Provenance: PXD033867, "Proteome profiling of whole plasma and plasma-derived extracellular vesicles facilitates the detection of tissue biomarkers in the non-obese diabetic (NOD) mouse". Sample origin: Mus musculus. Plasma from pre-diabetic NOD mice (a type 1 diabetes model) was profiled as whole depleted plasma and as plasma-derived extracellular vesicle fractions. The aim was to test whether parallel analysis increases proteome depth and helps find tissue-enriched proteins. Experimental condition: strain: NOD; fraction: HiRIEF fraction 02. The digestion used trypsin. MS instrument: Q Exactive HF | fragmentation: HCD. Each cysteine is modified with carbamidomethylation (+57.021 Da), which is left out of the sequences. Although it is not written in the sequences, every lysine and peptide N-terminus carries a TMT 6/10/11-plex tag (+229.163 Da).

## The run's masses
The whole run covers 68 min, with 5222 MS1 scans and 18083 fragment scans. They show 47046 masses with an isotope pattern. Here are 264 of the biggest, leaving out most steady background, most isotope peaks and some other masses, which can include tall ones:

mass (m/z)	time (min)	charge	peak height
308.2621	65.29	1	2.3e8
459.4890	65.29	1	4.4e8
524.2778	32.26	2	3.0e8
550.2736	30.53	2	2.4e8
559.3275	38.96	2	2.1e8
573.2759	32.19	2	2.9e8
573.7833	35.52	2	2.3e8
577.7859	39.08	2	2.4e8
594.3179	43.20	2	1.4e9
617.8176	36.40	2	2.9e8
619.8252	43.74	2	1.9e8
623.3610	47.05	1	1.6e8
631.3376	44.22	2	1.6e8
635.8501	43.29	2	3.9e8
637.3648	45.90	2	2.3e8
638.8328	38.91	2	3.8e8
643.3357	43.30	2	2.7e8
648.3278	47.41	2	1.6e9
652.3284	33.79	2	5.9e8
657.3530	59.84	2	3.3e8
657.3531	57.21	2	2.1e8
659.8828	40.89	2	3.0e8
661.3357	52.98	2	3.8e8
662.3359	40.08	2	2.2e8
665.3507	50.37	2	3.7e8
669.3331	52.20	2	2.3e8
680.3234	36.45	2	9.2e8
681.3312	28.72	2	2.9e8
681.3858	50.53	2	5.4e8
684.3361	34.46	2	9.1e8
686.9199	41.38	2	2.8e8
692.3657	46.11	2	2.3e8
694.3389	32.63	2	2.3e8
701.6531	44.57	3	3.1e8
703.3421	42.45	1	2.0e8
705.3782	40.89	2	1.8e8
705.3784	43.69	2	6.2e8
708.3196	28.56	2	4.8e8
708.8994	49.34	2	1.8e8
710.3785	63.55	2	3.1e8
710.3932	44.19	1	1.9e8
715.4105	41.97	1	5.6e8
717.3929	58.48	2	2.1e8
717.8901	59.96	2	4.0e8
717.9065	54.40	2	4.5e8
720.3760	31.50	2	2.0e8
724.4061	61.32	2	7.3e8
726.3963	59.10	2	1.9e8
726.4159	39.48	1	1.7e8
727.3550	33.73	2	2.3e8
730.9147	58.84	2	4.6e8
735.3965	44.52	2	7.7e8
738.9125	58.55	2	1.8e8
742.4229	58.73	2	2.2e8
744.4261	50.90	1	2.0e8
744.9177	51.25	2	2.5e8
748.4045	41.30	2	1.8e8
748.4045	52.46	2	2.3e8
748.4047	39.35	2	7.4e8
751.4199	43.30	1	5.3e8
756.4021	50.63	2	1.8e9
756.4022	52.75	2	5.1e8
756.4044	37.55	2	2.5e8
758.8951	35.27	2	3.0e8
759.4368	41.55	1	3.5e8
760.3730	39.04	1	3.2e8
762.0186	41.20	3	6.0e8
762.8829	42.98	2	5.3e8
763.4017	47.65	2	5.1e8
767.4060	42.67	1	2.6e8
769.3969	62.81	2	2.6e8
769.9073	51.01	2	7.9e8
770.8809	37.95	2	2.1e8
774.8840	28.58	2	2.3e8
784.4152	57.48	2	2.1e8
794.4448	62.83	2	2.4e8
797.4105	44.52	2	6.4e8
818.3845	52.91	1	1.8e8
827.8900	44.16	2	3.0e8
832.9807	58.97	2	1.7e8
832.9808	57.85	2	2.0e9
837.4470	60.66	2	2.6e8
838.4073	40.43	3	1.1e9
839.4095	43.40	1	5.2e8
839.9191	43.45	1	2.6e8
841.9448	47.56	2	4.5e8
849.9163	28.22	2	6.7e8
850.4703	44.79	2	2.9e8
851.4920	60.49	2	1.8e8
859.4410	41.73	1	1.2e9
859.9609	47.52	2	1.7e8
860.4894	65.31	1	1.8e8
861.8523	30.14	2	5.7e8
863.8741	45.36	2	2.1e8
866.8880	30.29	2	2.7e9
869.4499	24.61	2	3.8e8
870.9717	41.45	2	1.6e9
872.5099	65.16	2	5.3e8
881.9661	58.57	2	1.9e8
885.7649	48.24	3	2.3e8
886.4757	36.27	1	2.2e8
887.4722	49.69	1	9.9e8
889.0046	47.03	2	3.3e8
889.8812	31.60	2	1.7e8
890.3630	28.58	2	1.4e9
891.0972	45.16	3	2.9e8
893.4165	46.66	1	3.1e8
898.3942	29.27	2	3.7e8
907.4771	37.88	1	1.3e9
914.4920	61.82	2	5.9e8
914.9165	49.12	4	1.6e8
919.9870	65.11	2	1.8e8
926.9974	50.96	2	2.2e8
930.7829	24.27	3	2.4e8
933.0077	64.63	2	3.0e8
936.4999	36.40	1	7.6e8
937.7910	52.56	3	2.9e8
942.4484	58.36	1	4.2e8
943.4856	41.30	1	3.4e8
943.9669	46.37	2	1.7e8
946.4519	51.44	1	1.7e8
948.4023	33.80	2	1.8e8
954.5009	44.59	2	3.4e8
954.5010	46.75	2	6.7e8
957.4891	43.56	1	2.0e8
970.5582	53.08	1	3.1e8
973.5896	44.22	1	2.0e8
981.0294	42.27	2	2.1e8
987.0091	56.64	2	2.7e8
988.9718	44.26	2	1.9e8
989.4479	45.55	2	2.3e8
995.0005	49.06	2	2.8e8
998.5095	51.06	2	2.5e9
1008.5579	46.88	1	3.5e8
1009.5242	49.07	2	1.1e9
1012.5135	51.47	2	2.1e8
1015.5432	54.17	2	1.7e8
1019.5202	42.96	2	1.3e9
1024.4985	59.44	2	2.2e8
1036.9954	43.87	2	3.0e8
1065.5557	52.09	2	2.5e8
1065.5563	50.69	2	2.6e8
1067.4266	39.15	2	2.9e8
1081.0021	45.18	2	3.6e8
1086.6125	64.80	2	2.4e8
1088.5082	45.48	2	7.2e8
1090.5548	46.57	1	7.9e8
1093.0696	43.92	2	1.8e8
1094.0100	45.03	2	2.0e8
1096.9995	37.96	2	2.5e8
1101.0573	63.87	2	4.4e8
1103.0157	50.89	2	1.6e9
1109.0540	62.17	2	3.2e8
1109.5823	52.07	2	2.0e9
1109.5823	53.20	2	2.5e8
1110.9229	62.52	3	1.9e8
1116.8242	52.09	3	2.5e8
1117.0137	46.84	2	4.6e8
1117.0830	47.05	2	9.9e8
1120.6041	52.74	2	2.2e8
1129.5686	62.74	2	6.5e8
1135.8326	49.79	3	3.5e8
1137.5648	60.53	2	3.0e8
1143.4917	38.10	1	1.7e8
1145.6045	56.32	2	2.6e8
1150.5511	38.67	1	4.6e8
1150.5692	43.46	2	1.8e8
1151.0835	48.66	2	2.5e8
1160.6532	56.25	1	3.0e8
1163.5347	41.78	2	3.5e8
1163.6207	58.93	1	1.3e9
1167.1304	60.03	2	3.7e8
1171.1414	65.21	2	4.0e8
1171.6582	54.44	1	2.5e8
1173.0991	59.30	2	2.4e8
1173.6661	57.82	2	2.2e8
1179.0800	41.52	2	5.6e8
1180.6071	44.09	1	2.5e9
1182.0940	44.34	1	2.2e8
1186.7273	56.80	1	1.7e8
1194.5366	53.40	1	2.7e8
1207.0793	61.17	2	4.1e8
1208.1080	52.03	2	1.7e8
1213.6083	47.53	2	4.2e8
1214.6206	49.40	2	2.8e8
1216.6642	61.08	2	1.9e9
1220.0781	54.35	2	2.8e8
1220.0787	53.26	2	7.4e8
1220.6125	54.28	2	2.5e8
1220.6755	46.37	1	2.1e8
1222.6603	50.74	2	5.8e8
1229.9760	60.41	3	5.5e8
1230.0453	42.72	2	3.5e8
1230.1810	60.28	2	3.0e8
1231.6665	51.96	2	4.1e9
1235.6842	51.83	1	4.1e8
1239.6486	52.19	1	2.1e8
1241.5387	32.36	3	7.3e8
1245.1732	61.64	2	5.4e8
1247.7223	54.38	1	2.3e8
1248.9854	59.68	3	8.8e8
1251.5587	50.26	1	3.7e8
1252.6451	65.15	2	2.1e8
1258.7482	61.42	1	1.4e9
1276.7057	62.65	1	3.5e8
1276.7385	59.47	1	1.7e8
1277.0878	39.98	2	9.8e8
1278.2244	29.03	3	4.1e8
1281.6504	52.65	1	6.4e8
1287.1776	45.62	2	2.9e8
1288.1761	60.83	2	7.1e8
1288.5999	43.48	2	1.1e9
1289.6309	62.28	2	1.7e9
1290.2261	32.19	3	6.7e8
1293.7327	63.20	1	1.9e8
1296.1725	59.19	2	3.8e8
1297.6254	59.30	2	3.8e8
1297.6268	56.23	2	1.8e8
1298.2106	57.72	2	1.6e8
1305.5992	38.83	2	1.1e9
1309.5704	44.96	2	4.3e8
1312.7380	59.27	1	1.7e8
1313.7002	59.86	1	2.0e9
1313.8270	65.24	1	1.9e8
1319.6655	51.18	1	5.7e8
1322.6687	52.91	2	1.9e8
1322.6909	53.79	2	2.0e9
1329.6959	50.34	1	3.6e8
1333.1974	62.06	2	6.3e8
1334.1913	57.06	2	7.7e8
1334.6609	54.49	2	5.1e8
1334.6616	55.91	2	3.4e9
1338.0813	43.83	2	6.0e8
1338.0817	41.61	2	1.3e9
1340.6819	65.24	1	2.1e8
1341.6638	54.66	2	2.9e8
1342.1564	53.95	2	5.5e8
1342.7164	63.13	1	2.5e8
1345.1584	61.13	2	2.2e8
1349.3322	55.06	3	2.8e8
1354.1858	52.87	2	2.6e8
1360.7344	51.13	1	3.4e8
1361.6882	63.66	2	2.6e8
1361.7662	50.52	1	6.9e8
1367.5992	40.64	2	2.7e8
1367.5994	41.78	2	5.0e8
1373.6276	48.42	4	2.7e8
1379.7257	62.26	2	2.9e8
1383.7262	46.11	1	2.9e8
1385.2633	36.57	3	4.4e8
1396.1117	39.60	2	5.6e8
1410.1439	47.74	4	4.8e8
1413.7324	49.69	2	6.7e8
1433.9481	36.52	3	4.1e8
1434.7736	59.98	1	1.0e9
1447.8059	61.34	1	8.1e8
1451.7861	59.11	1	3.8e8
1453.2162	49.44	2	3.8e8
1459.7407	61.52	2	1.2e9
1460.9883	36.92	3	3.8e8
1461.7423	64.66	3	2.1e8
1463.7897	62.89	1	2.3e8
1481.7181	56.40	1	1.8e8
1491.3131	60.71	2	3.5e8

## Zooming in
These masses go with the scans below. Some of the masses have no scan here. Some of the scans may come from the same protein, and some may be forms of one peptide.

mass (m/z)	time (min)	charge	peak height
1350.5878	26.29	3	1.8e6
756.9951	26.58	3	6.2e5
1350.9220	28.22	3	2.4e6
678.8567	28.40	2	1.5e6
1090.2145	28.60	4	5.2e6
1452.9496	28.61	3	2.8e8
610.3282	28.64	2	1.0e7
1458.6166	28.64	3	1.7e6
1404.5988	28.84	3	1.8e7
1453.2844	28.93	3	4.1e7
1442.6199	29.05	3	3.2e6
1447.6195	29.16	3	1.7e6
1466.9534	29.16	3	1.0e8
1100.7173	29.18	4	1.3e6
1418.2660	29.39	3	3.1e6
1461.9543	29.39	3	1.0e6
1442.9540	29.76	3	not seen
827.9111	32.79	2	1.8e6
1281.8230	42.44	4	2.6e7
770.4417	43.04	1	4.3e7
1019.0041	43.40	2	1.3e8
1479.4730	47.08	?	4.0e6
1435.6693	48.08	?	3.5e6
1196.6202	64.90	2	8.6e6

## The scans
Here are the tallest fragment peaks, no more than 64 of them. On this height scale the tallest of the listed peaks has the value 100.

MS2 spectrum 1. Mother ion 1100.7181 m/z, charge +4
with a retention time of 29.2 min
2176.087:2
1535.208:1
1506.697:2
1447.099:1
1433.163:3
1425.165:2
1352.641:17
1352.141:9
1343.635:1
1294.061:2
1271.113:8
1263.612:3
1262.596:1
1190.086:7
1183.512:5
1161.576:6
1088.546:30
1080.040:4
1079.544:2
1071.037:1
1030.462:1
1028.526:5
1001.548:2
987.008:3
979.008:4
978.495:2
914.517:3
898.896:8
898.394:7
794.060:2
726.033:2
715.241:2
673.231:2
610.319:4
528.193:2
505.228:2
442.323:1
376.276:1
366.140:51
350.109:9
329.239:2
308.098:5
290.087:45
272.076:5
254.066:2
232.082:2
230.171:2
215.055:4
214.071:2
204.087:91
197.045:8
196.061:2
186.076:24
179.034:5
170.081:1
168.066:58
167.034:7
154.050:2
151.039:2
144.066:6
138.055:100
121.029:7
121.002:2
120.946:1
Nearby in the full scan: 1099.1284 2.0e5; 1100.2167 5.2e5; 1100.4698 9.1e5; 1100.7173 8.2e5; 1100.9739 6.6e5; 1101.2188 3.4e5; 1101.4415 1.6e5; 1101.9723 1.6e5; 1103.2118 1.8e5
Plausible peptides: {"VLTNQESPYQNHTGR with an N-glycan of about 2425 Da, composition not settled, taking the precursor as the M+2 isotope peak": 0.90}
Source protein: Complement C1q subcomponent subunit A (C1qa, P98086)
Peak assignments: [(138.055, "ox HexNAc fragment"), (144.066, "ox HexNAc fragment"), (168.066, "ox HexNAc-2H2O"), (186.076, "ox HexNAc-H2O"), (204.087, "ox HexNAc"), (230.171, "cleaved tag"), (329.239, "b_1"), (366.140, "ox HexHexNAc"), (442.323, "b_2"), (528.193, "ox Hex2HexNAc"), (726.033, "Y1^3+"), (914.517, "b_6"), (987.008, "Y0^2+"), (1001.548, "b_7"), (1088.546, "Y1^2+"), (1161.576, "Y1+Fuc^2+"), (1190.086, "Y2^2+"), (1271.113, "Y3^2+"), (1352.141, "Y4^2+"), (1352.641, "Y4^2+ iso1"), (1433.163, "Y5^2+"), (2176.087, "Y1")]

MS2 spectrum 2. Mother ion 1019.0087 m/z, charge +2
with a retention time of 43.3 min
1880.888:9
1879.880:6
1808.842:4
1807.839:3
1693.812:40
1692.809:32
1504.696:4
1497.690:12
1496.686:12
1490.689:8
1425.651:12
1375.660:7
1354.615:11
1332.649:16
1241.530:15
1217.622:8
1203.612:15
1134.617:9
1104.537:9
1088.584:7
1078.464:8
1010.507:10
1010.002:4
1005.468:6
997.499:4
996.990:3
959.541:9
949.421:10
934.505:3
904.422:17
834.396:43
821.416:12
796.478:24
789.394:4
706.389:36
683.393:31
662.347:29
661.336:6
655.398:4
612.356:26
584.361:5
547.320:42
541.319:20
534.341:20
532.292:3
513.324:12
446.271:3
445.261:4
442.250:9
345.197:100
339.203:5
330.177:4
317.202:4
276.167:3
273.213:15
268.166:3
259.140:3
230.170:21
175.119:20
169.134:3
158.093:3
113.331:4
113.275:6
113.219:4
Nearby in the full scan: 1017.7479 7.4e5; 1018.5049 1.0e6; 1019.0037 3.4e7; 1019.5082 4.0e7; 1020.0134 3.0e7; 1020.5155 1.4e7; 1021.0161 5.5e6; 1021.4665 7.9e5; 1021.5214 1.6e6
Plausible peptides: {"DPVAALYEDGDDTVATR": 0.99}
Source protein: Phosphatidylcholine-sterol acyltransferase (Lcat, P16301)
Peak assignments: [(158.093, "y_1-NH3"), (175.119, "y_1"), (230.170, "cleaved tag"), (259.140, "y_2-NH3"), (268.166, "internal PVA"), (276.167, "y_2"), (317.202, "a_1"), (330.177, "y_3-NH3"), (339.203, "internal PVAA"), (345.197, "b_1"), (442.250, "b_2"), (446.271, "y_4"), (513.324, "a_3"), (541.319, "b_3"), (547.320, "y_5"), (584.361, "a_4"), (612.356, "b_4"), (655.398, "a_5"), (662.347, "y_6"), (683.393, "b_5"), (796.478, "b_6"), (834.396, "y_8"), (949.421, "y_9"), (959.541, "b_7"), (1010.002, "prec-H2O^2+"), (1010.507, "prec-H2O^2+ iso1"), (1078.464, "y_10"), (1088.584, "b_8"), (1203.612, "b_9"), (1241.530, "y_11"), (1354.615, "y_12"), (1375.660, "b_11"), (1425.651, "y_13"), (1490.689, "b_12"), (1496.686, "y_14"), (1497.690, "y_14 iso1"), (1692.809, "y_16"), (1693.812, "y_16 iso1")]

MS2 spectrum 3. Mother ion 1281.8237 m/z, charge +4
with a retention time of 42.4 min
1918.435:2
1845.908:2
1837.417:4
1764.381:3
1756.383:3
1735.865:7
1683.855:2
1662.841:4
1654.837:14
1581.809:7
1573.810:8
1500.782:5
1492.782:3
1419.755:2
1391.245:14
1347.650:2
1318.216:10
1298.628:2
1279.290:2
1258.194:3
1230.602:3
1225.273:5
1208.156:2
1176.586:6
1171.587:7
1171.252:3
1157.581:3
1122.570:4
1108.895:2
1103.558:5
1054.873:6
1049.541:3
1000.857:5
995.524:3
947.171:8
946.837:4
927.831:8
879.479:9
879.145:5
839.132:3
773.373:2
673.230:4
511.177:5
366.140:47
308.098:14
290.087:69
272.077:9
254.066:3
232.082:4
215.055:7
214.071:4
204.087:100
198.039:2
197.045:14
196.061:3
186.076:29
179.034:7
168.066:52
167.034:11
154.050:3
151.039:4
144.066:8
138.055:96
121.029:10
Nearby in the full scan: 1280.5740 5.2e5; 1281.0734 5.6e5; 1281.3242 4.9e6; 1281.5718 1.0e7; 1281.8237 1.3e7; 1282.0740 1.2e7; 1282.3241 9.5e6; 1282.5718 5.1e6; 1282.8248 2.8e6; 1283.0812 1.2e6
Plausible peptides: unidentified

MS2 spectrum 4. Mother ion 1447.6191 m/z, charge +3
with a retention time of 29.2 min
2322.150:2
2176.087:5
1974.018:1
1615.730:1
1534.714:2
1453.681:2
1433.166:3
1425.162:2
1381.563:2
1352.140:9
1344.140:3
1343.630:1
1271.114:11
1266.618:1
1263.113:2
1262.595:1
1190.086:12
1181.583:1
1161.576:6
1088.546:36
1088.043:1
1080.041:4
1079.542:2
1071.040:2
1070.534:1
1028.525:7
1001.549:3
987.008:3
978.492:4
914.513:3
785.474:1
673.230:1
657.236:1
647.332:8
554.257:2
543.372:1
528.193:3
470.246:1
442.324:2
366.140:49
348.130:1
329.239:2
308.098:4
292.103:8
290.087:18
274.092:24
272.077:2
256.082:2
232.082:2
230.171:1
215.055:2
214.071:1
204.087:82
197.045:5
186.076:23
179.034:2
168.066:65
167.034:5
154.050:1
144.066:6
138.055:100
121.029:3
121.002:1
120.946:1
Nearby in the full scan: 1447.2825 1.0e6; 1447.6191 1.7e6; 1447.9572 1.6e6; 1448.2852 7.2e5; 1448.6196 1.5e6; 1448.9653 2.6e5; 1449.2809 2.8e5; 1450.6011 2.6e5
Plausible peptides: {"VLTNQESPYQN(+2366.83)HTGR via the M+1 peak": 0.90}
Source protein: Complement C1q subcomponent subunit A (C1qa, P98086)
Peak assignments: [(138.055, "ox HexNAc fragment"), (144.066, "ox HexNAc fragment"), (168.066, "ox HexNAc-2H2O"), (186.076, "ox HexNAc-H2O"), (204.087, "ox HexNAc"), (230.171, "cleaved tag"), (274.092, "ox NeuAc-H2O"), (290.087, "ox NeuGc-H2O"), (292.103, "ox NeuAc"), (308.098, "ox NeuGc"), (329.239, "b_1"), (366.140, "ox HexHexNAc"), (442.324, "b_2"), (470.246, "y_4"), (528.193, "ox Hex2HexNAc"), (543.372, "b_3"), (657.236, "ox HexHexNAcNeuAc"), (785.474, "b_5"), (914.513, "b_6"), (987.008, "Y0^2+"), (1001.549, "b_7"), (1088.546, "Y1^2+"), (1161.576, "Y1+Fuc^2+"), (1190.086, "Y2^2+"), (1263.113, "Y2+Fuc^2+"), (1271.114, "Y3^2+"), (1352.140, "Y4^2+"), (1433.166, "Y5^2+"), (2176.087, "Y1"), (2322.150, "Y1+Fuc")]

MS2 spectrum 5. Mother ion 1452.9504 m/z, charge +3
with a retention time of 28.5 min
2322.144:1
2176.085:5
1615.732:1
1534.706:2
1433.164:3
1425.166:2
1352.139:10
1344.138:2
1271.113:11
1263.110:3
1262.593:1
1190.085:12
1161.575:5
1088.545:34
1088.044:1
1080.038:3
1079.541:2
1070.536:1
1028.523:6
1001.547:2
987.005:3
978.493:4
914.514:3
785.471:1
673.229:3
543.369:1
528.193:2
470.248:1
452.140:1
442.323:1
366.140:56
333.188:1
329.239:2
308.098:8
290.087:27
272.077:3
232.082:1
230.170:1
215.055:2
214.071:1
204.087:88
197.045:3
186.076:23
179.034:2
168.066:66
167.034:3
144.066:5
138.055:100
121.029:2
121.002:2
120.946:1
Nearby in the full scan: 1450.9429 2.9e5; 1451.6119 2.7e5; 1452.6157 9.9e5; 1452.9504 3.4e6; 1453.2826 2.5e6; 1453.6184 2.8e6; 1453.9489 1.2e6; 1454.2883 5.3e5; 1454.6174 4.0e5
Plausible peptides: {"VLTNQESPYQN(+2382.82)HTGR via the M+1 peak": 0.90}
Source protein: Complement C1q subcomponent subunit A (C1qa, P98086)
Peak assignments: [(138.055, "ox HexNAc fragment"), (144.066, "ox HexNAc fragment"), (168.066, "ox HexNAc-2H2O"), (186.076, "ox HexNAc-H2O"), (204.087, "ox HexNAc"), (230.170, "cleaved tag"), (290.087, "ox NeuGc-H2O"), (308.098, "ox NeuGc"), (329.239, "b_1"), (333.188, "y_3"), (366.140, "ox HexHexNAc"), (442.323, "b_2"), (470.248, "y_4"), (528.193, "ox Hex2HexNAc"), (543.369, "b_3"), (785.471, "b_5"), (914.514, "b_6"), (987.005, "Y0^2+"), (1001.547, "b_7"), (1088.545, "Y1^2+"), (1161.575, "Y1+Fuc^2+"), (1190.085, "Y2^2+"), (1263.110, "Y2+Fuc^2+"), (1271.113, "Y3^2+"), (1352.139, "Y4^2+"), (1433.164, "Y5^2+"), (2176.085, "Y1"), (2322.144, "Y1+Fuc")]

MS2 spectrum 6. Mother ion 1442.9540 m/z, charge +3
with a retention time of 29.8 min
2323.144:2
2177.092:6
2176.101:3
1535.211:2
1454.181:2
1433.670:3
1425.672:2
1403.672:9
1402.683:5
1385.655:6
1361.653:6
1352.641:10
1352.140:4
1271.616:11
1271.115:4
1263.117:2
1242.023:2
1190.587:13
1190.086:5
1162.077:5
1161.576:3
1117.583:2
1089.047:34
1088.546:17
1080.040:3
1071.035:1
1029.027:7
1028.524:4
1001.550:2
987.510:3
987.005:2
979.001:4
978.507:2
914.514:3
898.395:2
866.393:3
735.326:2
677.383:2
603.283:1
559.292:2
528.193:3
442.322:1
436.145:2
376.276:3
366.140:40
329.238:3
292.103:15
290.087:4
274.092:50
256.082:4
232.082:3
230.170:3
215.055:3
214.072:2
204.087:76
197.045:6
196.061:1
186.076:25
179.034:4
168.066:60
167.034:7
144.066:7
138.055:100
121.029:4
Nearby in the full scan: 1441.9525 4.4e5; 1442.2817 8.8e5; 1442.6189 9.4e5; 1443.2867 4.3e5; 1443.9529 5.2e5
Plausible peptides: {"VLTNQESPYQNHTGR carrying about 2353 Da of N-glycan of unsettled composition, taking the precursor as the M+1 isotope peak": 0.90}
Source protein: Complement C1q subcomponent subunit A (C1qa, P98086)
Peak assignments: [(138.055, "ox HexNAc fragment"), (144.066, "ox HexNAc fragment"), (168.066, "ox HexNAc-2H2O"), (186.076, "ox HexNAc-H2O"), (204.087, "ox HexNAc"), (230.170, "cleaved tag"), (329.238, "b_1"), (366.140, "ox HexHexNAc"), (442.322, "b_2"), (528.193, "ox Hex2HexNAc"), (914.514, "b_6"), (987.005, "Y0^2+"), (987.510, "Y0^2+ iso1"), (1001.550, "b_7"), (1088.546, "Y1^2+"), (1089.047, "Y1^2+ iso1"), (1190.086, "Y2^2+"), (1271.115, "Y3^2+"), (1271.616, "Y3^2+ iso1"), (1352.140, "Y4^2+"), (1352.641, "Y4^2+ iso1"), (2176.101, "Y1"), (2177.092, "Y1 iso1")]

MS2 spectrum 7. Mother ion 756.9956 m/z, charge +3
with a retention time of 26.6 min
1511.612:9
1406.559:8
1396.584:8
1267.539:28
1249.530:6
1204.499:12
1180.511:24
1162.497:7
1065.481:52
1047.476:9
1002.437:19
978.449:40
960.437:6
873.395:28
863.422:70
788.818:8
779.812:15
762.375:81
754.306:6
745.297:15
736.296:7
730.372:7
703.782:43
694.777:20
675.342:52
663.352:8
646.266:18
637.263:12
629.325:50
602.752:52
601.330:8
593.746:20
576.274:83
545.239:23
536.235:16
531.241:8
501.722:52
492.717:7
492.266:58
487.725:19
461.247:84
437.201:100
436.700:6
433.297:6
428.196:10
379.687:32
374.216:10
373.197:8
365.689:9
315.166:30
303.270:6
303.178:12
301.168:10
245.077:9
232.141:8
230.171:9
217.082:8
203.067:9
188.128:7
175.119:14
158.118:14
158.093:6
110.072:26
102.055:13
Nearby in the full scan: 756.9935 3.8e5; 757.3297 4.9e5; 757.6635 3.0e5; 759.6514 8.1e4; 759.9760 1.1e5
Plausible peptides: {"FDHEDESDSDTSVDSAAGR": 0.99}
Source protein: Ectonucleoside triphosphate diphosphohydrolase 7 (Entpd7, Q3TCT4)
Peak assignments: [(102.055, "Imm-E"), (110.072, "Imm-H"), (158.093, "y_1-NH3"), (175.119, "y_1"), (203.067, "internal SD"), (217.082, "internal ES"), (230.171, "cleaved tag"), (232.141, "y_2"), (245.077, "internal ED"), (303.178, "y_3"), (315.166, "b_3^2+"), (374.216, "y_4"), (379.687, "b_4^2+"), (428.196, "b_5-H2O^2+"), (437.201, "b_5^2+"), (461.247, "y_5"), (492.266, "b_2"), (492.717, "b_6-H2O^2+"), (501.722, "b_6^2+"), (536.235, "b_7-H2O^2+"), (545.239, "b_7^2+"), (576.274, "y_6"), (593.746, "b_8-H2O^2+"), (601.330, "a_3"), (602.752, "b_8^2+"), (629.325, "b_3"), (637.263, "b_9-H2O^2+"), (646.266, "b_9^2+"), (675.342, "y_7"), (694.777, "b_10-H2O^2+"), (703.782, "b_10^2+"), (745.297, "b_11-H2O^2+"), (754.306, "b_11^2+"), (762.375, "y_8"), (788.818, "b_12-H2O^2+"), (863.422, "y_9"), (873.395, "b_5"), (960.437, "y_10-H2O"), (978.449, "y_10"), (1002.437, "b_6"), (1047.476, "y_11-H2O"), (1065.481, "y_11"), (1162.497, "y_12-H2O"), (1180.511, "y_12"), (1204.499, "b_8"), (1249.530, "y_13-H2O"), (1267.539, "y_13"), (1396.584, "y_14"), (1406.559, "b_10"), (1511.612, "y_15")]

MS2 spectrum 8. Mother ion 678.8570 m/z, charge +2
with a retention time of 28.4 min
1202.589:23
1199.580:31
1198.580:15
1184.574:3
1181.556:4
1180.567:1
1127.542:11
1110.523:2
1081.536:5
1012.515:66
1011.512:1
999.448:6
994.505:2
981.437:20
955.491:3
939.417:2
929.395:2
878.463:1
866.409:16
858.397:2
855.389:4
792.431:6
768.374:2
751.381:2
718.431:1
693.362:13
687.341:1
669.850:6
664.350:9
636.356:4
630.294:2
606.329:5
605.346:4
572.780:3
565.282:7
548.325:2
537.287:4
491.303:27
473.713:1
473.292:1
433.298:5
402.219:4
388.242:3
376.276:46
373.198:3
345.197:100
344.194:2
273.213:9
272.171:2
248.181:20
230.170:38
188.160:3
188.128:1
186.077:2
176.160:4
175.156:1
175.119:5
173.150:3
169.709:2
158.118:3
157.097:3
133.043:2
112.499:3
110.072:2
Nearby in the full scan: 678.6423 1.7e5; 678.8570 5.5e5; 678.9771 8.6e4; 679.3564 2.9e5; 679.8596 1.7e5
Plausible peptides: {"N(+0.98)GYVSN(+0.98)DK": 0.99}
Source protein: Coagulation factor XIII B chain (F13b, Q07968)
Peak assignments: [(230.170, "cleaved tag"), (345.197, "b_1"), (376.276, "y_1"), (402.219, "b_2"), (473.292, "y_2-H2O"), (491.303, "y_2"), (537.287, "a_3"), (565.282, "b_3"), (606.329, "y_3"), (636.356, "a_4"), (664.350, "b_4"), (669.850, "prec-H2O^2+"), (693.362, "y_4"), (751.381, "b_5"), (792.431, "y_5"), (866.409, "b_6"), (955.491, "y_6"), (981.437, "b_7"), (994.505, "y_7-H2O"), (1012.515, "y_7")]

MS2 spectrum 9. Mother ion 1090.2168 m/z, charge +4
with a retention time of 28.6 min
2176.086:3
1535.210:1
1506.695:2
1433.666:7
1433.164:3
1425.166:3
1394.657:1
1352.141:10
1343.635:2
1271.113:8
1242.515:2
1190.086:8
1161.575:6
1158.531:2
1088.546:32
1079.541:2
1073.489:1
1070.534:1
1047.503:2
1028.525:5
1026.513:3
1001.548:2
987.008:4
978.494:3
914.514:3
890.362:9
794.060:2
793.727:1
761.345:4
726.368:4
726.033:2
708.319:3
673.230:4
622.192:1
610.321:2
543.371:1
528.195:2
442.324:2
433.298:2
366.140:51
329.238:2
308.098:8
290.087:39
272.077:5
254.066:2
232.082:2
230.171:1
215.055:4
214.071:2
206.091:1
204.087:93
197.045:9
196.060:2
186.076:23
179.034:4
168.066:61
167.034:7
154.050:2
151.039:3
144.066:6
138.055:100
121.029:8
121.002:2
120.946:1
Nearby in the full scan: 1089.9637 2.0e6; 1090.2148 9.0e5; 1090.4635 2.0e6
Plausible peptides: {"VLTNQESPYQN(+2382.82)HTGR via the M+2 peak": 0.90}
Source protein: Complement C1q subcomponent subunit A (C1qa, P98086)
Peak assignments: [(138.055, "ox HexNAc fragment"), (144.066, "ox HexNAc fragment"), (168.066, "ox HexNAc-2H2O"), (186.076, "ox HexNAc-H2O"), (204.087, "ox HexNAc"), (230.171, "cleaved tag"), (290.087, "ox NeuGc-H2O"), (308.098, "ox NeuGc"), (329.238, "b_1"), (366.140, "ox HexHexNAc"), (442.324, "b_2"), (528.195, "ox Hex2HexNAc"), (543.371, "b_3"), (726.033, "Y1^3+"), (726.368, "Y1^3+ iso1"), (793.727, "Y2^3+"), (794.060, "Y2^3+ iso1"), (914.514, "b_6"), (987.008, "Y0^2+"), (1001.548, "b_7"), (1088.546, "Y1^2+"), (1161.575, "Y1+Fuc^2+"), (1190.086, "Y2^2+"), (1271.113, "Y3^2+"), (1352.141, "Y4^2+"), (1433.164, "Y5^2+"), (1433.666, "Y5^2+ iso1"), (2176.086, "Y1")]

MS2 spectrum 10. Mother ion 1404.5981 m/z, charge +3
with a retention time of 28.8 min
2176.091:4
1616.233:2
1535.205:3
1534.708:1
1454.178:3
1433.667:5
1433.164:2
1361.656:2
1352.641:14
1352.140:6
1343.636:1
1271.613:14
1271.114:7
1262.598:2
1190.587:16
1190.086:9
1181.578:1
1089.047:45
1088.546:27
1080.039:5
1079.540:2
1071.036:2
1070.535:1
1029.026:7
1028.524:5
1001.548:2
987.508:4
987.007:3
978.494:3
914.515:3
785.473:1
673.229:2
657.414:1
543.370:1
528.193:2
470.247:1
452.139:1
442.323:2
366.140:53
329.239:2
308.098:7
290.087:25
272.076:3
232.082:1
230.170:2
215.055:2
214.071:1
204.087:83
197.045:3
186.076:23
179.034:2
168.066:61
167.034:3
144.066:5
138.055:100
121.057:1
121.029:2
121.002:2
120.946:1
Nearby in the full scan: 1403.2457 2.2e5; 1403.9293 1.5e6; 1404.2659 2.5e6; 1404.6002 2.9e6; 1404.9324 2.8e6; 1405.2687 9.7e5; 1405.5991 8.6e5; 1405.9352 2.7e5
Plausible peptides: {"VLTNQESPYQN(+2236.76)HTGR via the M+2 peak": 0.90}
Source protein: Complement C1q subcomponent subunit A (C1qa, P98086)
Peak assignments: [(138.055, "ox HexNAc fragment"), (144.066, "ox HexNAc fragment"), (168.066, "ox HexNAc-2H2O"), (186.076, "ox HexNAc-H2O"), (204.087, "ox HexNAc"), (230.170, "cleaved tag"), (290.087, "ox NeuGc-H2O"), (308.098, "ox NeuGc"), (329.239, "b_1"), (366.140, "ox HexHexNAc"), (442.323, "b_2"), (470.247, "y_4"), (528.193, "ox Hex2HexNAc"), (543.370, "b_3"), (657.414, "b_4"), (785.473, "b_5"), (914.515, "b_6"), (987.007, "Y0^2+"), (987.508, "Y0^2+ iso1"), (1001.548, "b_7"), (1088.546, "Y1^2+"), (1089.047, "Y1^2+ iso1"), (1190.086, "Y2^2+"), (1190.587, "Y2^2+ iso1"), (1271.114, "Y3^2+"), (1271.613, "Y3^2+ iso1"), (1352.140, "Y4^2+"), (1352.641, "Y4^2+ iso1"), (1433.164, "Y5^2+"), (1433.667, "Y5^2+ iso1"), (2176.091, "Y1")]

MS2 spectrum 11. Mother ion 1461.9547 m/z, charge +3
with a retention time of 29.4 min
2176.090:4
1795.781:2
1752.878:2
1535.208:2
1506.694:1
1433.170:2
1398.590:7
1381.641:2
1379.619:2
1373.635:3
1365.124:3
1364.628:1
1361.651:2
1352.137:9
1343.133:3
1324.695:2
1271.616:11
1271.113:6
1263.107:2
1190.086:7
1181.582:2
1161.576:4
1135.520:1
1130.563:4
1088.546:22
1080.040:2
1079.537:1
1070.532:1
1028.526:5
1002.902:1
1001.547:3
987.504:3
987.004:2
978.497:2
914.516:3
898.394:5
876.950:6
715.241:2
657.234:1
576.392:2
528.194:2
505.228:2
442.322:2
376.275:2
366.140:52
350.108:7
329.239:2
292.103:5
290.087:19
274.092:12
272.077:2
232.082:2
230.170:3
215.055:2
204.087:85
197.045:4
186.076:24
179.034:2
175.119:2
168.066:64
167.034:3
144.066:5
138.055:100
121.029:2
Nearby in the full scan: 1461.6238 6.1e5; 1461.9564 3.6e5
Plausible peptides: {"VLTNQESPYQNHTGR, glycosylated (about 2409 Da of glycan, composition uncertain), taking the precursor as the M+2 isotope peak": 0.90}
Source protein: Complement C1q subcomponent subunit A (C1qa, P98086)
Peak assignments: [(138.055, "ox HexNAc fragment"), (144.066, "ox HexNAc fragment"), (168.066, "ox HexNAc-2H2O"), (175.119, "y_1"), (186.076, "ox HexNAc-H2O"), (204.087, "ox HexNAc"), (230.170, "cleaved tag"), (274.092, "ox NeuAc-H2O"), (292.103, "ox NeuAc"), (329.239, "b_1"), (366.140, "ox HexHexNAc"), (442.322, "b_2"), (528.194, "ox Hex2HexNAc"), (657.234, "ox HexHexNAcNeuAc"), (914.516, "b_6"), (987.004, "Y0^2+"), (987.504, "Y0^2+ iso1"), (1001.547, "b_7"), (1088.546, "Y1^2+"), (1161.576, "Y1+Fuc^2+"), (1190.086, "Y2^2+"), (1263.107, "Y2+Fuc^2+"), (1271.113, "Y3^2+"), (1271.616, "Y3^2+ iso1"), (1352.137, "Y4^2+"), (1433.170, "Y5^2+"), (2176.090, "Y1")]

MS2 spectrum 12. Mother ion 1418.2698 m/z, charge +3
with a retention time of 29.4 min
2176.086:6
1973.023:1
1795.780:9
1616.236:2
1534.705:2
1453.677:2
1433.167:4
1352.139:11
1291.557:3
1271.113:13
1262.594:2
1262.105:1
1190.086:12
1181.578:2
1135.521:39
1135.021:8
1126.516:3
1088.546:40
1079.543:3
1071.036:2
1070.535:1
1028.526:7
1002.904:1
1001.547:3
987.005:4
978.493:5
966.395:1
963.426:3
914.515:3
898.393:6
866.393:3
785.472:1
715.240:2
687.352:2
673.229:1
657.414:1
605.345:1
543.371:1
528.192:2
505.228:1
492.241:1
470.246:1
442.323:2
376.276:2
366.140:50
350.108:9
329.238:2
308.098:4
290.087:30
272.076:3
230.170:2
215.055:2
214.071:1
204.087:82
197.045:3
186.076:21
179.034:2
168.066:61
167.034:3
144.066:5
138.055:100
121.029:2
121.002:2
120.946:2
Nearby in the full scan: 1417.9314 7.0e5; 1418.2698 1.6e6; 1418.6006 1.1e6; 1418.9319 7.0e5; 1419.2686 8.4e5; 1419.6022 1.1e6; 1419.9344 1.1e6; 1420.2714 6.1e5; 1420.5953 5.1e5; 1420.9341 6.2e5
Plausible peptides: {"VLTNQESPYQN(+2277.79)HTGR via the M+2 peak": 0.90}
Source protein: Complement C1q subcomponent subunit A (C1qa, P98086)
Peak assignments: [(138.055, "ox HexNAc fragment"), (144.066, "ox HexNAc fragment"), (168.066, "ox HexNAc-2H2O"), (186.076, "ox HexNAc-H2O"), (204.087, "ox HexNAc"), (230.170, "cleaved tag"), (290.087, "ox NeuGc-H2O"), (308.098, "ox NeuGc"), (329.238, "b_1"), (366.140, "ox HexHexNAc"), (442.323, "b_2"), (470.246, "y_4"), (528.192, "ox Hex2HexNAc"), (543.371, "b_3"), (657.414, "b_4"), (785.472, "b_5"), (914.515, "b_6"), (987.005, "Y0^2+"), (1001.547, "b_7"), (1088.546, "Y1^2+"), (1190.086, "Y2^2+"), (1271.113, "Y3^2+"), (1352.139, "Y4^2+"), (1433.167, "Y5^2+"), (2176.086, "Y1")]

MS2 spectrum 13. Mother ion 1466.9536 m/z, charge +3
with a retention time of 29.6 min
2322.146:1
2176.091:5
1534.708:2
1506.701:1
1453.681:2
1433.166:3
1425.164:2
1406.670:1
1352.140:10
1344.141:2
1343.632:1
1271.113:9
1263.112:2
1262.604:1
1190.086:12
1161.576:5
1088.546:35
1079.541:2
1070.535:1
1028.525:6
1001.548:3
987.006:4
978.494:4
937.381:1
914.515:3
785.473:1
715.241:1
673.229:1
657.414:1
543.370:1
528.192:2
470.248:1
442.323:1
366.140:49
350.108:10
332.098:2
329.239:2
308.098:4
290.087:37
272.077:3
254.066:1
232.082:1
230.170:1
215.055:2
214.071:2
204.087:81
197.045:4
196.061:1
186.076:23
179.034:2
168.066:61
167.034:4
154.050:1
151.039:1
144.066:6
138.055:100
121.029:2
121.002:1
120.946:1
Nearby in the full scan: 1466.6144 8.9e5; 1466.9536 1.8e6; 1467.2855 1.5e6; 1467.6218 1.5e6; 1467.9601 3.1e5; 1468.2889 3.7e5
Plausible peptides: {"VLTNQESPYQN(+2423.85)HTGR via the M+2 peak": 0.90}
Source protein: Complement C1q subcomponent subunit A (C1qa, P98086)
Peak assignments: [(138.055, "ox HexNAc fragment"), (144.066, "ox HexNAc fragment"), (168.066, "ox HexNAc-2H2O"), (186.076, "ox HexNAc-H2O"), (204.087, "ox HexNAc"), (230.170, "cleaved tag"), (290.087, "ox NeuGc-H2O"), (308.098, "ox NeuGc"), (329.239, "b_1"), (366.140, "ox HexHexNAc"), (442.323, "b_2"), (470.248, "y_4"), (528.192, "ox Hex2HexNAc"), (543.370, "b_3"), (657.414, "b_4"), (785.473, "b_5"), (914.515, "b_6"), (987.006, "Y0^2+"), (1001.548, "b_7"), (1088.546, "Y1^2+"), (1161.576, "Y1+Fuc^2+"), (1190.086, "Y2^2+"), (1263.112, "Y2+Fuc^2+"), (1271.113, "Y3^2+"), (1352.140, "Y4^2+"), (1433.166, "Y5^2+"), (2176.091, "Y1"), (2322.146, "Y1+Fuc")]

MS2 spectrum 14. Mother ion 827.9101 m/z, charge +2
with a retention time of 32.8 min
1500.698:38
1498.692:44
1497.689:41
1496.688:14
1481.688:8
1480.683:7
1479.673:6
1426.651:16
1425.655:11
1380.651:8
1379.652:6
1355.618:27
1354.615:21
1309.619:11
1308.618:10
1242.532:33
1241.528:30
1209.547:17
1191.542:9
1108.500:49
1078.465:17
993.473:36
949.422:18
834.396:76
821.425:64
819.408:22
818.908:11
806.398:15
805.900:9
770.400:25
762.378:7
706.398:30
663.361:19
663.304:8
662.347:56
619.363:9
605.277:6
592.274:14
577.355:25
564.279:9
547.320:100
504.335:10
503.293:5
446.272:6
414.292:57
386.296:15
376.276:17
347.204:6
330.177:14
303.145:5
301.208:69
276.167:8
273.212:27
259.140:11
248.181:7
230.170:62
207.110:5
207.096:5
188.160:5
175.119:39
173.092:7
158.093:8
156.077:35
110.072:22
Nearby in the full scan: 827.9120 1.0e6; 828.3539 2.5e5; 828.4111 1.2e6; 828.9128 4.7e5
Compared with scan 2, this peptide measures about 382.20 Da lighter. The peaks in common include scan 2's y_4, y_5, y_6, y_8, y_9, y_10, y_11 and y_12. Moved by the same mass: scan 2's b_7 to 577.355 (b_3 here), b_8 to 706.398 (b_4 here), b_9 to 821.425 (b_5 here), b_11 to 993.473 (b_7 here), b_12 to 1108.500 (b_8 here).
Plausible peptides: {"ALYEDGDDTVATR": 0.99}
Source protein: Phosphatidylcholine-sterol acyltransferase (Lcat, P16301)
Peak assignments: [(158.093, "y_1-NH3"), (173.092, "internal AT"), (175.119, "y_1"), (230.170, "cleaved tag"), (259.140, "y_2-NH3"), (273.212, "a_1"), (276.167, "y_2"), (301.208, "b_1"), (330.177, "y_3-NH3"), (347.204, "y_3"), (386.296, "a_2"), (414.292, "b_2"), (446.272, "y_4"), (547.320, "y_5"), (577.355, "b_3"), (662.347, "y_6"), (706.398, "b_4"), (818.908, "prec-H2O^2+"), (821.425, "b_5"), (834.396, "y_8"), (949.422, "y_9"), (993.473, "b_7"), (1078.465, "y_10"), (1108.500, "b_8"), (1191.542, "b_9-H2O"), (1209.547, "b_9"), (1241.528, "y_11"), (1242.532, "y_11 iso1"), (1308.618, "b_10"), (1309.619, "b_10 iso1"), (1354.615, "y_12"), (1355.618, "y_12 iso1"), (1379.652, "b_11"), (1380.651, "b_11 iso1")]

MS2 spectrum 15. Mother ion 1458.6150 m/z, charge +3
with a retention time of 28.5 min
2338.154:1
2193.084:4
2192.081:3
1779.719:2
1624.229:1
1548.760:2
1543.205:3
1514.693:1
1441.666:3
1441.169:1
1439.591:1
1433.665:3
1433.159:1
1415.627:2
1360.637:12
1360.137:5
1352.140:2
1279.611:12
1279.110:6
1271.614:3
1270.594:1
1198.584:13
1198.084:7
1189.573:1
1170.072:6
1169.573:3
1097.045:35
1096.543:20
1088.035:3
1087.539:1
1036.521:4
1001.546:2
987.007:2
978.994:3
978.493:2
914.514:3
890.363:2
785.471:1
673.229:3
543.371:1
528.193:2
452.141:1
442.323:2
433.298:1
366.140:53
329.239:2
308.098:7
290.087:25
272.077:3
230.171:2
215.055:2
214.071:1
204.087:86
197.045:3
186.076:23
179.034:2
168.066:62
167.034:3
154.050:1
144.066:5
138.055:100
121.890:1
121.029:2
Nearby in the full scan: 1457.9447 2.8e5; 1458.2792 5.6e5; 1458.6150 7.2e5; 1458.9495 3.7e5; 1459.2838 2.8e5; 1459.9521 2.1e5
Plausible peptides: {"VLTNQESPYQN(+2398.82)HTGR via the M+2 peak": 0.90}
Source protein: Complement C1q subcomponent subunit A (C1qa, P98086)
Peak assignments: [(138.055, "ox HexNAc fragment"), (144.066, "ox HexNAc fragment"), (168.066, "ox HexNAc-2H2O"), (186.076, "ox HexNAc-H2O"), (204.087, "ox HexNAc"), (230.171, "cleaved tag"), (290.087, "ox NeuGc-H2O"), (308.098, "ox NeuGc"), (329.239, "b_1"), (366.140, "ox HexHexNAc"), (442.323, "b_2"), (528.193, "ox Hex2HexNAc"), (543.371, "b_3"), (785.471, "b_5"), (914.514, "b_6"), (987.007, "Y0^2+"), (1001.546, "b_7"), (1352.140, "Y4^2+"), (1433.159, "Y5^2+"), (1433.665, "Y5^2+ iso1")]

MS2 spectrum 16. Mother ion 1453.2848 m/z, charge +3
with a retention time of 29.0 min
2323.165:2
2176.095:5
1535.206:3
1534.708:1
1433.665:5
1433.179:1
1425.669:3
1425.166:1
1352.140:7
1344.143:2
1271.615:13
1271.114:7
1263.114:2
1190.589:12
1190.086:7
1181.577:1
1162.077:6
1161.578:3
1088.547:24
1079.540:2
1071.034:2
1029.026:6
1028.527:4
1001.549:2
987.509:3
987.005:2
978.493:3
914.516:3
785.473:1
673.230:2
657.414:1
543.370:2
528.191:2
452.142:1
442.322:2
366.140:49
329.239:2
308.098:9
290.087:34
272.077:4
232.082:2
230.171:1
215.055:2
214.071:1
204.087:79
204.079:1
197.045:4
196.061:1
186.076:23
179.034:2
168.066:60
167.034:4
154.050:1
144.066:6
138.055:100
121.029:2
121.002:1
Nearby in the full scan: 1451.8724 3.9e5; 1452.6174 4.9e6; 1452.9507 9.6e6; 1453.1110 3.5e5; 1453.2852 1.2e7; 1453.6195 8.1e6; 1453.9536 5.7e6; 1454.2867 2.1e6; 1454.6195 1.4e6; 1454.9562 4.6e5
Plausible peptides: {"VLTNQESPYQN(+2382.82)HTGR via the M+2 peak": 0.90}
Source protein: Complement C1q subcomponent subunit A (C1qa, P98086)
Peak assignments: [(138.055, "ox HexNAc fragment"), (144.066, "ox HexNAc fragment"), (168.066, "ox HexNAc-2H2O"), (186.076, "ox HexNAc-H2O"), (204.087, "ox HexNAc"), (230.171, "cleaved tag"), (290.087, "ox NeuGc-H2O"), (308.098, "ox NeuGc"), (329.239, "b_1"), (366.140, "ox HexHexNAc"), (442.322, "b_2"), (528.191, "ox Hex2HexNAc"), (543.370, "b_3"), (657.414, "b_4"), (785.473, "b_5"), (914.516, "b_6"), (987.005, "Y0^2+"), (987.509, "Y0^2+ iso1"), (1001.549, "b_7"), (1088.547, "Y1^2+"), (1161.578, "Y1+Fuc^2+"), (1162.077, "Y1+Fuc^2+ iso1"), (1190.086, "Y2^2+"), (1190.589, "Y2^2+ iso1"), (1263.114, "Y2+Fuc^2+"), (1271.114, "Y3^2+"), (1271.615, "Y3^2+ iso1"), (1352.140, "Y4^2+"), (2176.095, "Y1")]

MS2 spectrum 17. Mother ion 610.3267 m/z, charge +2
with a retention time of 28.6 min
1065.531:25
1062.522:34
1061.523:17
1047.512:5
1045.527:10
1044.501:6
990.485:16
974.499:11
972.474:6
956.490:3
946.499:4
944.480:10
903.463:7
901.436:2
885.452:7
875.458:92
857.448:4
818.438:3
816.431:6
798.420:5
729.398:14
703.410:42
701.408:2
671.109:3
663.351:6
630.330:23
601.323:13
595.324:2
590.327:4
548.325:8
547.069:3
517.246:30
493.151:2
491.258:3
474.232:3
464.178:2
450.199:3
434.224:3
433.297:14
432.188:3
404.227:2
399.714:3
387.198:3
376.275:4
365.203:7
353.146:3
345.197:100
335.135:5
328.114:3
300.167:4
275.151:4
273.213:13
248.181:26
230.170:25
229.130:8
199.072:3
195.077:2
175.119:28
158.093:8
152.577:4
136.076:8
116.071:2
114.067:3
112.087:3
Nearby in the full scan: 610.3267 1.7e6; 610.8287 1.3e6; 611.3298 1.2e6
Plausible peptides: {"N(+0.98)GDIVSSAAR": 0.99}
Source protein: Coagulation factor XIII B chain (F13b, Q07968)
Peak assignments: [(112.087, "Imm-R-NH3"), (158.093, "y_1-NH3"), (175.119, "y_1"), (229.130, "y_2-NH3"), (230.170, "cleaved tag"), (300.167, "y_3-NH3"), (345.197, "b_1"), (387.198, "y_4-NH3"), (404.227, "y_4"), (474.232, "y_5-NH3"), (491.258, "y_5"), (517.246, "b_3"), (590.327, "y_6"), (601.323, "prec-H2O^2+"), (630.330, "b_4"), (701.408, "a_5"), (703.410, "y_7"), (729.398, "b_5"), (798.420, "b_6-H2O"), (816.431, "b_6"), (818.438, "y_8"), (857.448, "y_9-H2O"), (875.458, "y_9"), (885.452, "b_7-H2O"), (903.463, "b_7"), (946.499, "a_8"), (956.490, "b_8-H2O"), (974.499, "b_8"), (1045.527, "b_9")]

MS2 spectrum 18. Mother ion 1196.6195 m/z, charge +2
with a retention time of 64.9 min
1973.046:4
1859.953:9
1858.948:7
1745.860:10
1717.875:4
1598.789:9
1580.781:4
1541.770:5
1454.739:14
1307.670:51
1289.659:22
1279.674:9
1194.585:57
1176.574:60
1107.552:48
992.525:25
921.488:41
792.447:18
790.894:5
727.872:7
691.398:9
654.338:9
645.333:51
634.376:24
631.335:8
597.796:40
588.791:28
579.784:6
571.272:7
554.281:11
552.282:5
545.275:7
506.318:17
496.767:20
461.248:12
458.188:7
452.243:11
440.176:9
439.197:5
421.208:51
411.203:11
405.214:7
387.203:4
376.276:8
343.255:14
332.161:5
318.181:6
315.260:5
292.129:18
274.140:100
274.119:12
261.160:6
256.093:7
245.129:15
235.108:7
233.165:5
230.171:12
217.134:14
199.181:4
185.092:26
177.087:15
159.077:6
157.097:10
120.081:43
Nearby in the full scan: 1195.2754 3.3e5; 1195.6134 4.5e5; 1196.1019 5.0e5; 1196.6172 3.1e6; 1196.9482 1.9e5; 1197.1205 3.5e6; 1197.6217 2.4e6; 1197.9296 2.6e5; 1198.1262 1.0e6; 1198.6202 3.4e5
Plausible peptides: {"IYQGTEADSIFSGFLIFPSA": 0.99}
Source protein: Complement C1q subcomponent subunit A (C1qa, P98086)
Peak assignments: [(120.081, "Imm-F"), (157.097, "internal PS-CO"), (159.077, "y_2-H2O"), (177.087, "y_2"), (185.092, "internal PS"), (217.134, "internal FP-CO"), (230.171, "cleaved tag"), (233.165, "internal IF-CO"), (235.108, "internal FS"), (245.129, "internal FP"), (261.160, "internal IF"), (274.140, "y_3"), (292.129, "internal YQ"), (315.260, "a_1"), (318.181, "internal GFL"), (332.161, "internal FPS"), (343.255, "b_1"), (405.214, "internal IFSG"), (421.208, "y_4"), (439.197, "internal FSGF"), (506.318, "b_2"), (634.376, "b_3"), (691.398, "b_4"), (792.447, "b_5"), (921.488, "b_6"), (992.525, "b_7"), (1107.552, "b_8"), (1176.574, "b_9-H2O"), (1194.585, "b_9"), (1279.674, "a_10"), (1289.659, "b_10-H2O"), (1307.670, "b_10"), (1454.739, "b_11"), (1541.770, "b_12"), (1580.781, "b_13-H2O"), (1598.789, "b_13"), (1717.875, "a_14"), (1745.860, "b_14"), (1858.948, "b_15"), (1859.953, "b_15 iso1")]

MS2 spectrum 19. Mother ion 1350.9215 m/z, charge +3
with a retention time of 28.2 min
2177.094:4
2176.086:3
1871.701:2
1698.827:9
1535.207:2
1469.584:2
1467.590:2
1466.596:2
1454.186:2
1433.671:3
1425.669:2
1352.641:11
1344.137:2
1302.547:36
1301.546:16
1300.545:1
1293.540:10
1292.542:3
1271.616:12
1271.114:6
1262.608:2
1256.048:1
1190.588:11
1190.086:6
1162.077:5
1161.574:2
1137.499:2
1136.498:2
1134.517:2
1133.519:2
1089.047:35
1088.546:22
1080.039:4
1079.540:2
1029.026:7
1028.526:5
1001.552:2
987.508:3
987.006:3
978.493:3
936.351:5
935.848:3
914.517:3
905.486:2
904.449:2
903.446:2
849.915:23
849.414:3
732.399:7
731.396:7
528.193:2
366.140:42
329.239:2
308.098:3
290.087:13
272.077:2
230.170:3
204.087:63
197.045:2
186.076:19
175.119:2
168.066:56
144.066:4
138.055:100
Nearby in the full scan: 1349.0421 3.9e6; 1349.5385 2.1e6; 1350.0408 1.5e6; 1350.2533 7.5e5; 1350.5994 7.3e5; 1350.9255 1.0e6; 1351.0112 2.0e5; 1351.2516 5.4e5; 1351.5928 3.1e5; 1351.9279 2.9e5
Plausible peptides: {"VLTNQESPYQN(+2075.73)HTGR via the M+2 peak": 0.90}
Source protein: Complement C1q subcomponent subunit A (C1qa, P98086)
Peak assignments: [(138.055, "ox HexNAc fragment"), (144.066, "ox HexNAc fragment"), (168.066, "ox HexNAc-2H2O"), (175.119, "y_1"), (186.076, "ox HexNAc-H2O"), (204.087, "ox HexNAc"), (230.170, "cleaved tag"), (290.087, "ox NeuGc-H2O"), (308.098, "ox NeuGc"), (329.239, "b_1"), (366.140, "ox HexHexNAc"), (528.193, "ox Hex2HexNAc"), (914.517, "b_6"), (987.006, "Y0^2+"), (987.508, "Y0^2+ iso1"), (1001.552, "b_7"), (1088.546, "Y1^2+"), (1089.047, "Y1^2+ iso1"), (1161.574, "Y1+Fuc^2+"), (1162.077, "Y1+Fuc^2+ iso1"), (1190.086, "Y2^2+"), (1190.588, "Y2^2+ iso1"), (1271.114, "Y3^2+"), (1271.616, "Y3^2+ iso1"), (2176.086, "Y1"), (2177.094, "Y1 iso1")]

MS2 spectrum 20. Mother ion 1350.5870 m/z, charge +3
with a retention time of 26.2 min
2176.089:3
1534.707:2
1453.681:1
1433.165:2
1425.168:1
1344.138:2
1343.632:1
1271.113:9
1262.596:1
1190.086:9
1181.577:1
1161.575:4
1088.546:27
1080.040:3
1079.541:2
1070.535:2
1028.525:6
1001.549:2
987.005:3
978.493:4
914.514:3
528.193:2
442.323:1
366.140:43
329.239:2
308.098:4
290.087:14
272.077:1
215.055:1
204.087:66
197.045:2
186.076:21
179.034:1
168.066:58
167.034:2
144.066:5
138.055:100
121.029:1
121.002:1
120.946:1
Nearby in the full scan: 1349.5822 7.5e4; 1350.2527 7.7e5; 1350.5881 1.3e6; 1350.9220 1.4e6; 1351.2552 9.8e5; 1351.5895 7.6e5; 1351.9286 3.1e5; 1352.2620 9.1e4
Plausible peptides: {"VLTNQESPYQN(+2075.73)HTGR via the M+1 peak": 0.90}
Source protein: Complement C1q subcomponent subunit A (C1qa, P98086)
Peak assignments: [(138.055, "ox HexNAc fragment"), (144.066, "ox HexNAc fragment"), (168.066, "ox HexNAc-2H2O"), (186.076, "ox HexNAc-H2O"), (204.087, "ox HexNAc"), (290.087, "ox NeuGc-H2O"), (308.098, "ox NeuGc"), (329.239, "b_1"), (366.140, "ox HexHexNAc"), (442.323, "b_2"), (528.193, "ox Hex2HexNAc"), (914.514, "b_6"), (987.005, "Y0^2+"), (1001.549, "b_7"), (1088.546, "Y1^2+"), (1161.575, "Y1+Fuc^2+"), (1190.086, "Y2^2+"), (1271.113, "Y3^2+"), (1433.165, "Y5^2+"), (2176.089, "Y1")]

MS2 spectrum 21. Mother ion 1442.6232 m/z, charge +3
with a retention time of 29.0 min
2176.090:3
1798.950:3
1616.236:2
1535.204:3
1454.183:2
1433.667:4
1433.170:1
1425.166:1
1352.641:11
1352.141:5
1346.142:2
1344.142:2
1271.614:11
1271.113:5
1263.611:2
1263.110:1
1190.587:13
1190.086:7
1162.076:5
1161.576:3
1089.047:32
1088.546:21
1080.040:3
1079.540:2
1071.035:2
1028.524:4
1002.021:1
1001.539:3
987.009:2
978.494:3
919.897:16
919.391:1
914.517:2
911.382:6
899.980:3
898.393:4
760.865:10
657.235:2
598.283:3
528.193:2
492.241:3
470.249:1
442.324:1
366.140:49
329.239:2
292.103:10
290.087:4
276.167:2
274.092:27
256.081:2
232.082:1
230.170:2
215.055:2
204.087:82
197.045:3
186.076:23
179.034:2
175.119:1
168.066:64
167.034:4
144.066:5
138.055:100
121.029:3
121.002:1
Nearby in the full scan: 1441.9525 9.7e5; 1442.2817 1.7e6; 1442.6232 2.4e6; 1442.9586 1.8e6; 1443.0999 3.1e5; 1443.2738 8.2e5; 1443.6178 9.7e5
Plausible peptides: {"VLTNQESPYQN(+2350.83)HTGR via the M+2 peak": 0.90}
Source protein: Complement C1q subcomponent subunit A (C1qa, P98086)
Peak assignments: [(138.055, "ox HexNAc fragment"), (144.066, "ox HexNAc fragment"), (168.066, "ox HexNAc-2H2O"), (175.119, "y_1"), (186.076, "ox HexNAc-H2O"), (204.087, "ox HexNAc"), (230.170, "cleaved tag"), (274.092, "ox NeuAc-H2O"), (292.103, "ox NeuAc"), (329.239, "b_1"), (366.140, "ox HexHexNAc"), (442.324, "b_2"), (470.249, "y_4"), (528.193, "ox Hex2HexNAc"), (657.235, "ox HexHexNAcNeuAc"), (914.517, "b_6"), (987.009, "Y0^2+"), (1088.546, "Y1^2+"), (1089.047, "Y1^2+ iso1"), (1161.576, "Y1+Fuc^2+"), (1162.076, "Y1+Fuc^2+ iso1"), (1190.086, "Y2^2+"), (1190.587, "Y2^2+ iso1"), (1263.110, "Y2+Fuc^2+"), (1263.611, "Y2+Fuc^2+ iso1"), (1271.113, "Y3^2+"), (1271.614, "Y3^2+ iso1"), (1352.141, "Y4^2+"), (1352.641, "Y4^2+ iso1"), (1433.170, "Y5^2+"), (1433.667, "Y5^2+ iso1"), (2176.090, "Y1")]

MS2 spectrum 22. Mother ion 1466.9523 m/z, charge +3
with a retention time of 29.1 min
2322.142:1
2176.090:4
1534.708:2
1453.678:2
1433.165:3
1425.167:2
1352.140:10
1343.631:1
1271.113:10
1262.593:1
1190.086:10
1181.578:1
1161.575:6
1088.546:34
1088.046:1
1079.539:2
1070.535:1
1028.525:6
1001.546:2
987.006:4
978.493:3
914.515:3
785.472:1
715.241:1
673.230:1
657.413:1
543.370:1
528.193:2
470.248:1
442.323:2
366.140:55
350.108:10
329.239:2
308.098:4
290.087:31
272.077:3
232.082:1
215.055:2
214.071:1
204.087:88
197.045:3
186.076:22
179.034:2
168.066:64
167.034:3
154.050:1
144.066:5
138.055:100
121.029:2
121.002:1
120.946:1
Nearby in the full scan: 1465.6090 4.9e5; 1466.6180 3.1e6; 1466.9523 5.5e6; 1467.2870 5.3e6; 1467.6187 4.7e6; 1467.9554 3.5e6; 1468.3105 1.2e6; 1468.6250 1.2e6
Plausible peptides: {"VLTNQESPYQN(+2423.85)HTGR via the M+2 peak": 0.90}
Source protein: Complement C1q subcomponent subunit A (C1qa, P98086)
Peak assignments: [(138.055, "ox HexNAc fragment"), (144.066, "ox HexNAc fragment"), (168.066, "ox HexNAc-2H2O"), (186.076, "ox HexNAc-H2O"), (204.087, "ox HexNAc"), (290.087, "ox NeuGc-H2O"), (308.098, "ox NeuGc"), (329.239, "b_1"), (366.140, "ox HexHexNAc"), (442.323, "b_2"), (470.248, "y_4"), (528.193, "ox Hex2HexNAc"), (543.370, "b_3"), (657.413, "b_4"), (785.472, "b_5"), (914.515, "b_6"), (987.006, "Y0^2+"), (1001.546, "b_7"), (1088.546, "Y1^2+"), (1161.575, "Y1+Fuc^2+"), (1190.086, "Y2^2+"), (1271.113, "Y3^2+"), (1352.140, "Y4^2+"), (1433.165, "Y5^2+"), (2176.090, "Y1"), (2322.142, "Y1+Fuc")]

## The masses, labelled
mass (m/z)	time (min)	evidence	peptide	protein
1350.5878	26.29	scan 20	VLTNQESPYQN(+2075.73)HTGR via the M+1 peak	C1qa
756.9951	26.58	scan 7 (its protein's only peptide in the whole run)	FDHEDESDSDTSVDSAAGR	Entpd7 (rests on one peptide)
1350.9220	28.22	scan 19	VLTNQESPYQN(+2075.73)HTGR via the M+2 peak	C1qa
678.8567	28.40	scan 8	N(+0.98)GYVSN(+0.98)DK	F13b
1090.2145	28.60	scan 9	VLTNQESPYQN(+2382.82)HTGR via the M+2 peak	C1qa
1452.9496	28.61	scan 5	VLTNQESPYQN(+2382.82)HTGR via the M+1 peak	C1qa
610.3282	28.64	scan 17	N(+0.98)GDIVSSAAR	F13b
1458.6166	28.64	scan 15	VLTNQESPYQN(+2398.82)HTGR via the M+2 peak	C1qa
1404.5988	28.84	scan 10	VLTNQESPYQN(+2236.76)HTGR via the M+2 peak	C1qa
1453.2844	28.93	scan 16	VLTNQESPYQN(+2382.82)HTGR via the M+2 peak	C1qa
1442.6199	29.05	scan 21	VLTNQESPYQN(+2350.83)HTGR via the M+2 peak	C1qa
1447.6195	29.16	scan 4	VLTNQESPYQN(+2366.83)HTGR via the M+1 peak	C1qa
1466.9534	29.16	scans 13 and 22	VLTNQESPYQN(+2423.85)HTGR via the M+2 peak	C1qa
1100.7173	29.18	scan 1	VLTNQESPYQNHTGR, glycosylated (about 2425 Da of glycan, composition uncertain), taking the precursor as the M+2 isotope peak	C1qa
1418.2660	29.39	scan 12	VLTNQESPYQN(+2277.79)HTGR via the M+2 peak	C1qa
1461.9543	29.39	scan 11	VLTNQESPYQNHTGR, glycosylated (about 2409 Da of glycan, composition uncertain), taking the precursor as the M+2 isotope peak	C1qa
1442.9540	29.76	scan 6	VLTNQESPYQNHTGR, glycosylated (about 2353 Da of glycan, composition uncertain), taking the precursor as the M+1 isotope peak	C1qa
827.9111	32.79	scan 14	ALYEDGDDTVATR	Lcat
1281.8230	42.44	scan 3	unassigned	-
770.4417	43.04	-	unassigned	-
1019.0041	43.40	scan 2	DPVAALYEDGDDTVATR	Lcat
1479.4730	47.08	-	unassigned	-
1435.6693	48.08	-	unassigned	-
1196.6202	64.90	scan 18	IYQGTEADSIFSGFLIFPSA	C1qa

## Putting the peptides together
- Scans 1, 4, 5, 6, 9, 10, 11, 12, 13, 15, 16, 18, 19, 20, 21 and 22: 2 peptides of Complement C1q subcomponent subunit A (C1qa, P98086). These scans cover residues 136-150 and 226-245 of its 245 residues.
- Scans 2 and 14: 2 peptides of Phosphatidylcholine-sterol acyltransferase (Lcat, P16301). These scans cover residues 359-375 of its 438 residues.
- Scans 8 and 17: 2 peptides of Coagulation factor XIII B chain (F13b, Q07968). These scans cover residues 99-106 and 533-542 of its 669 residues.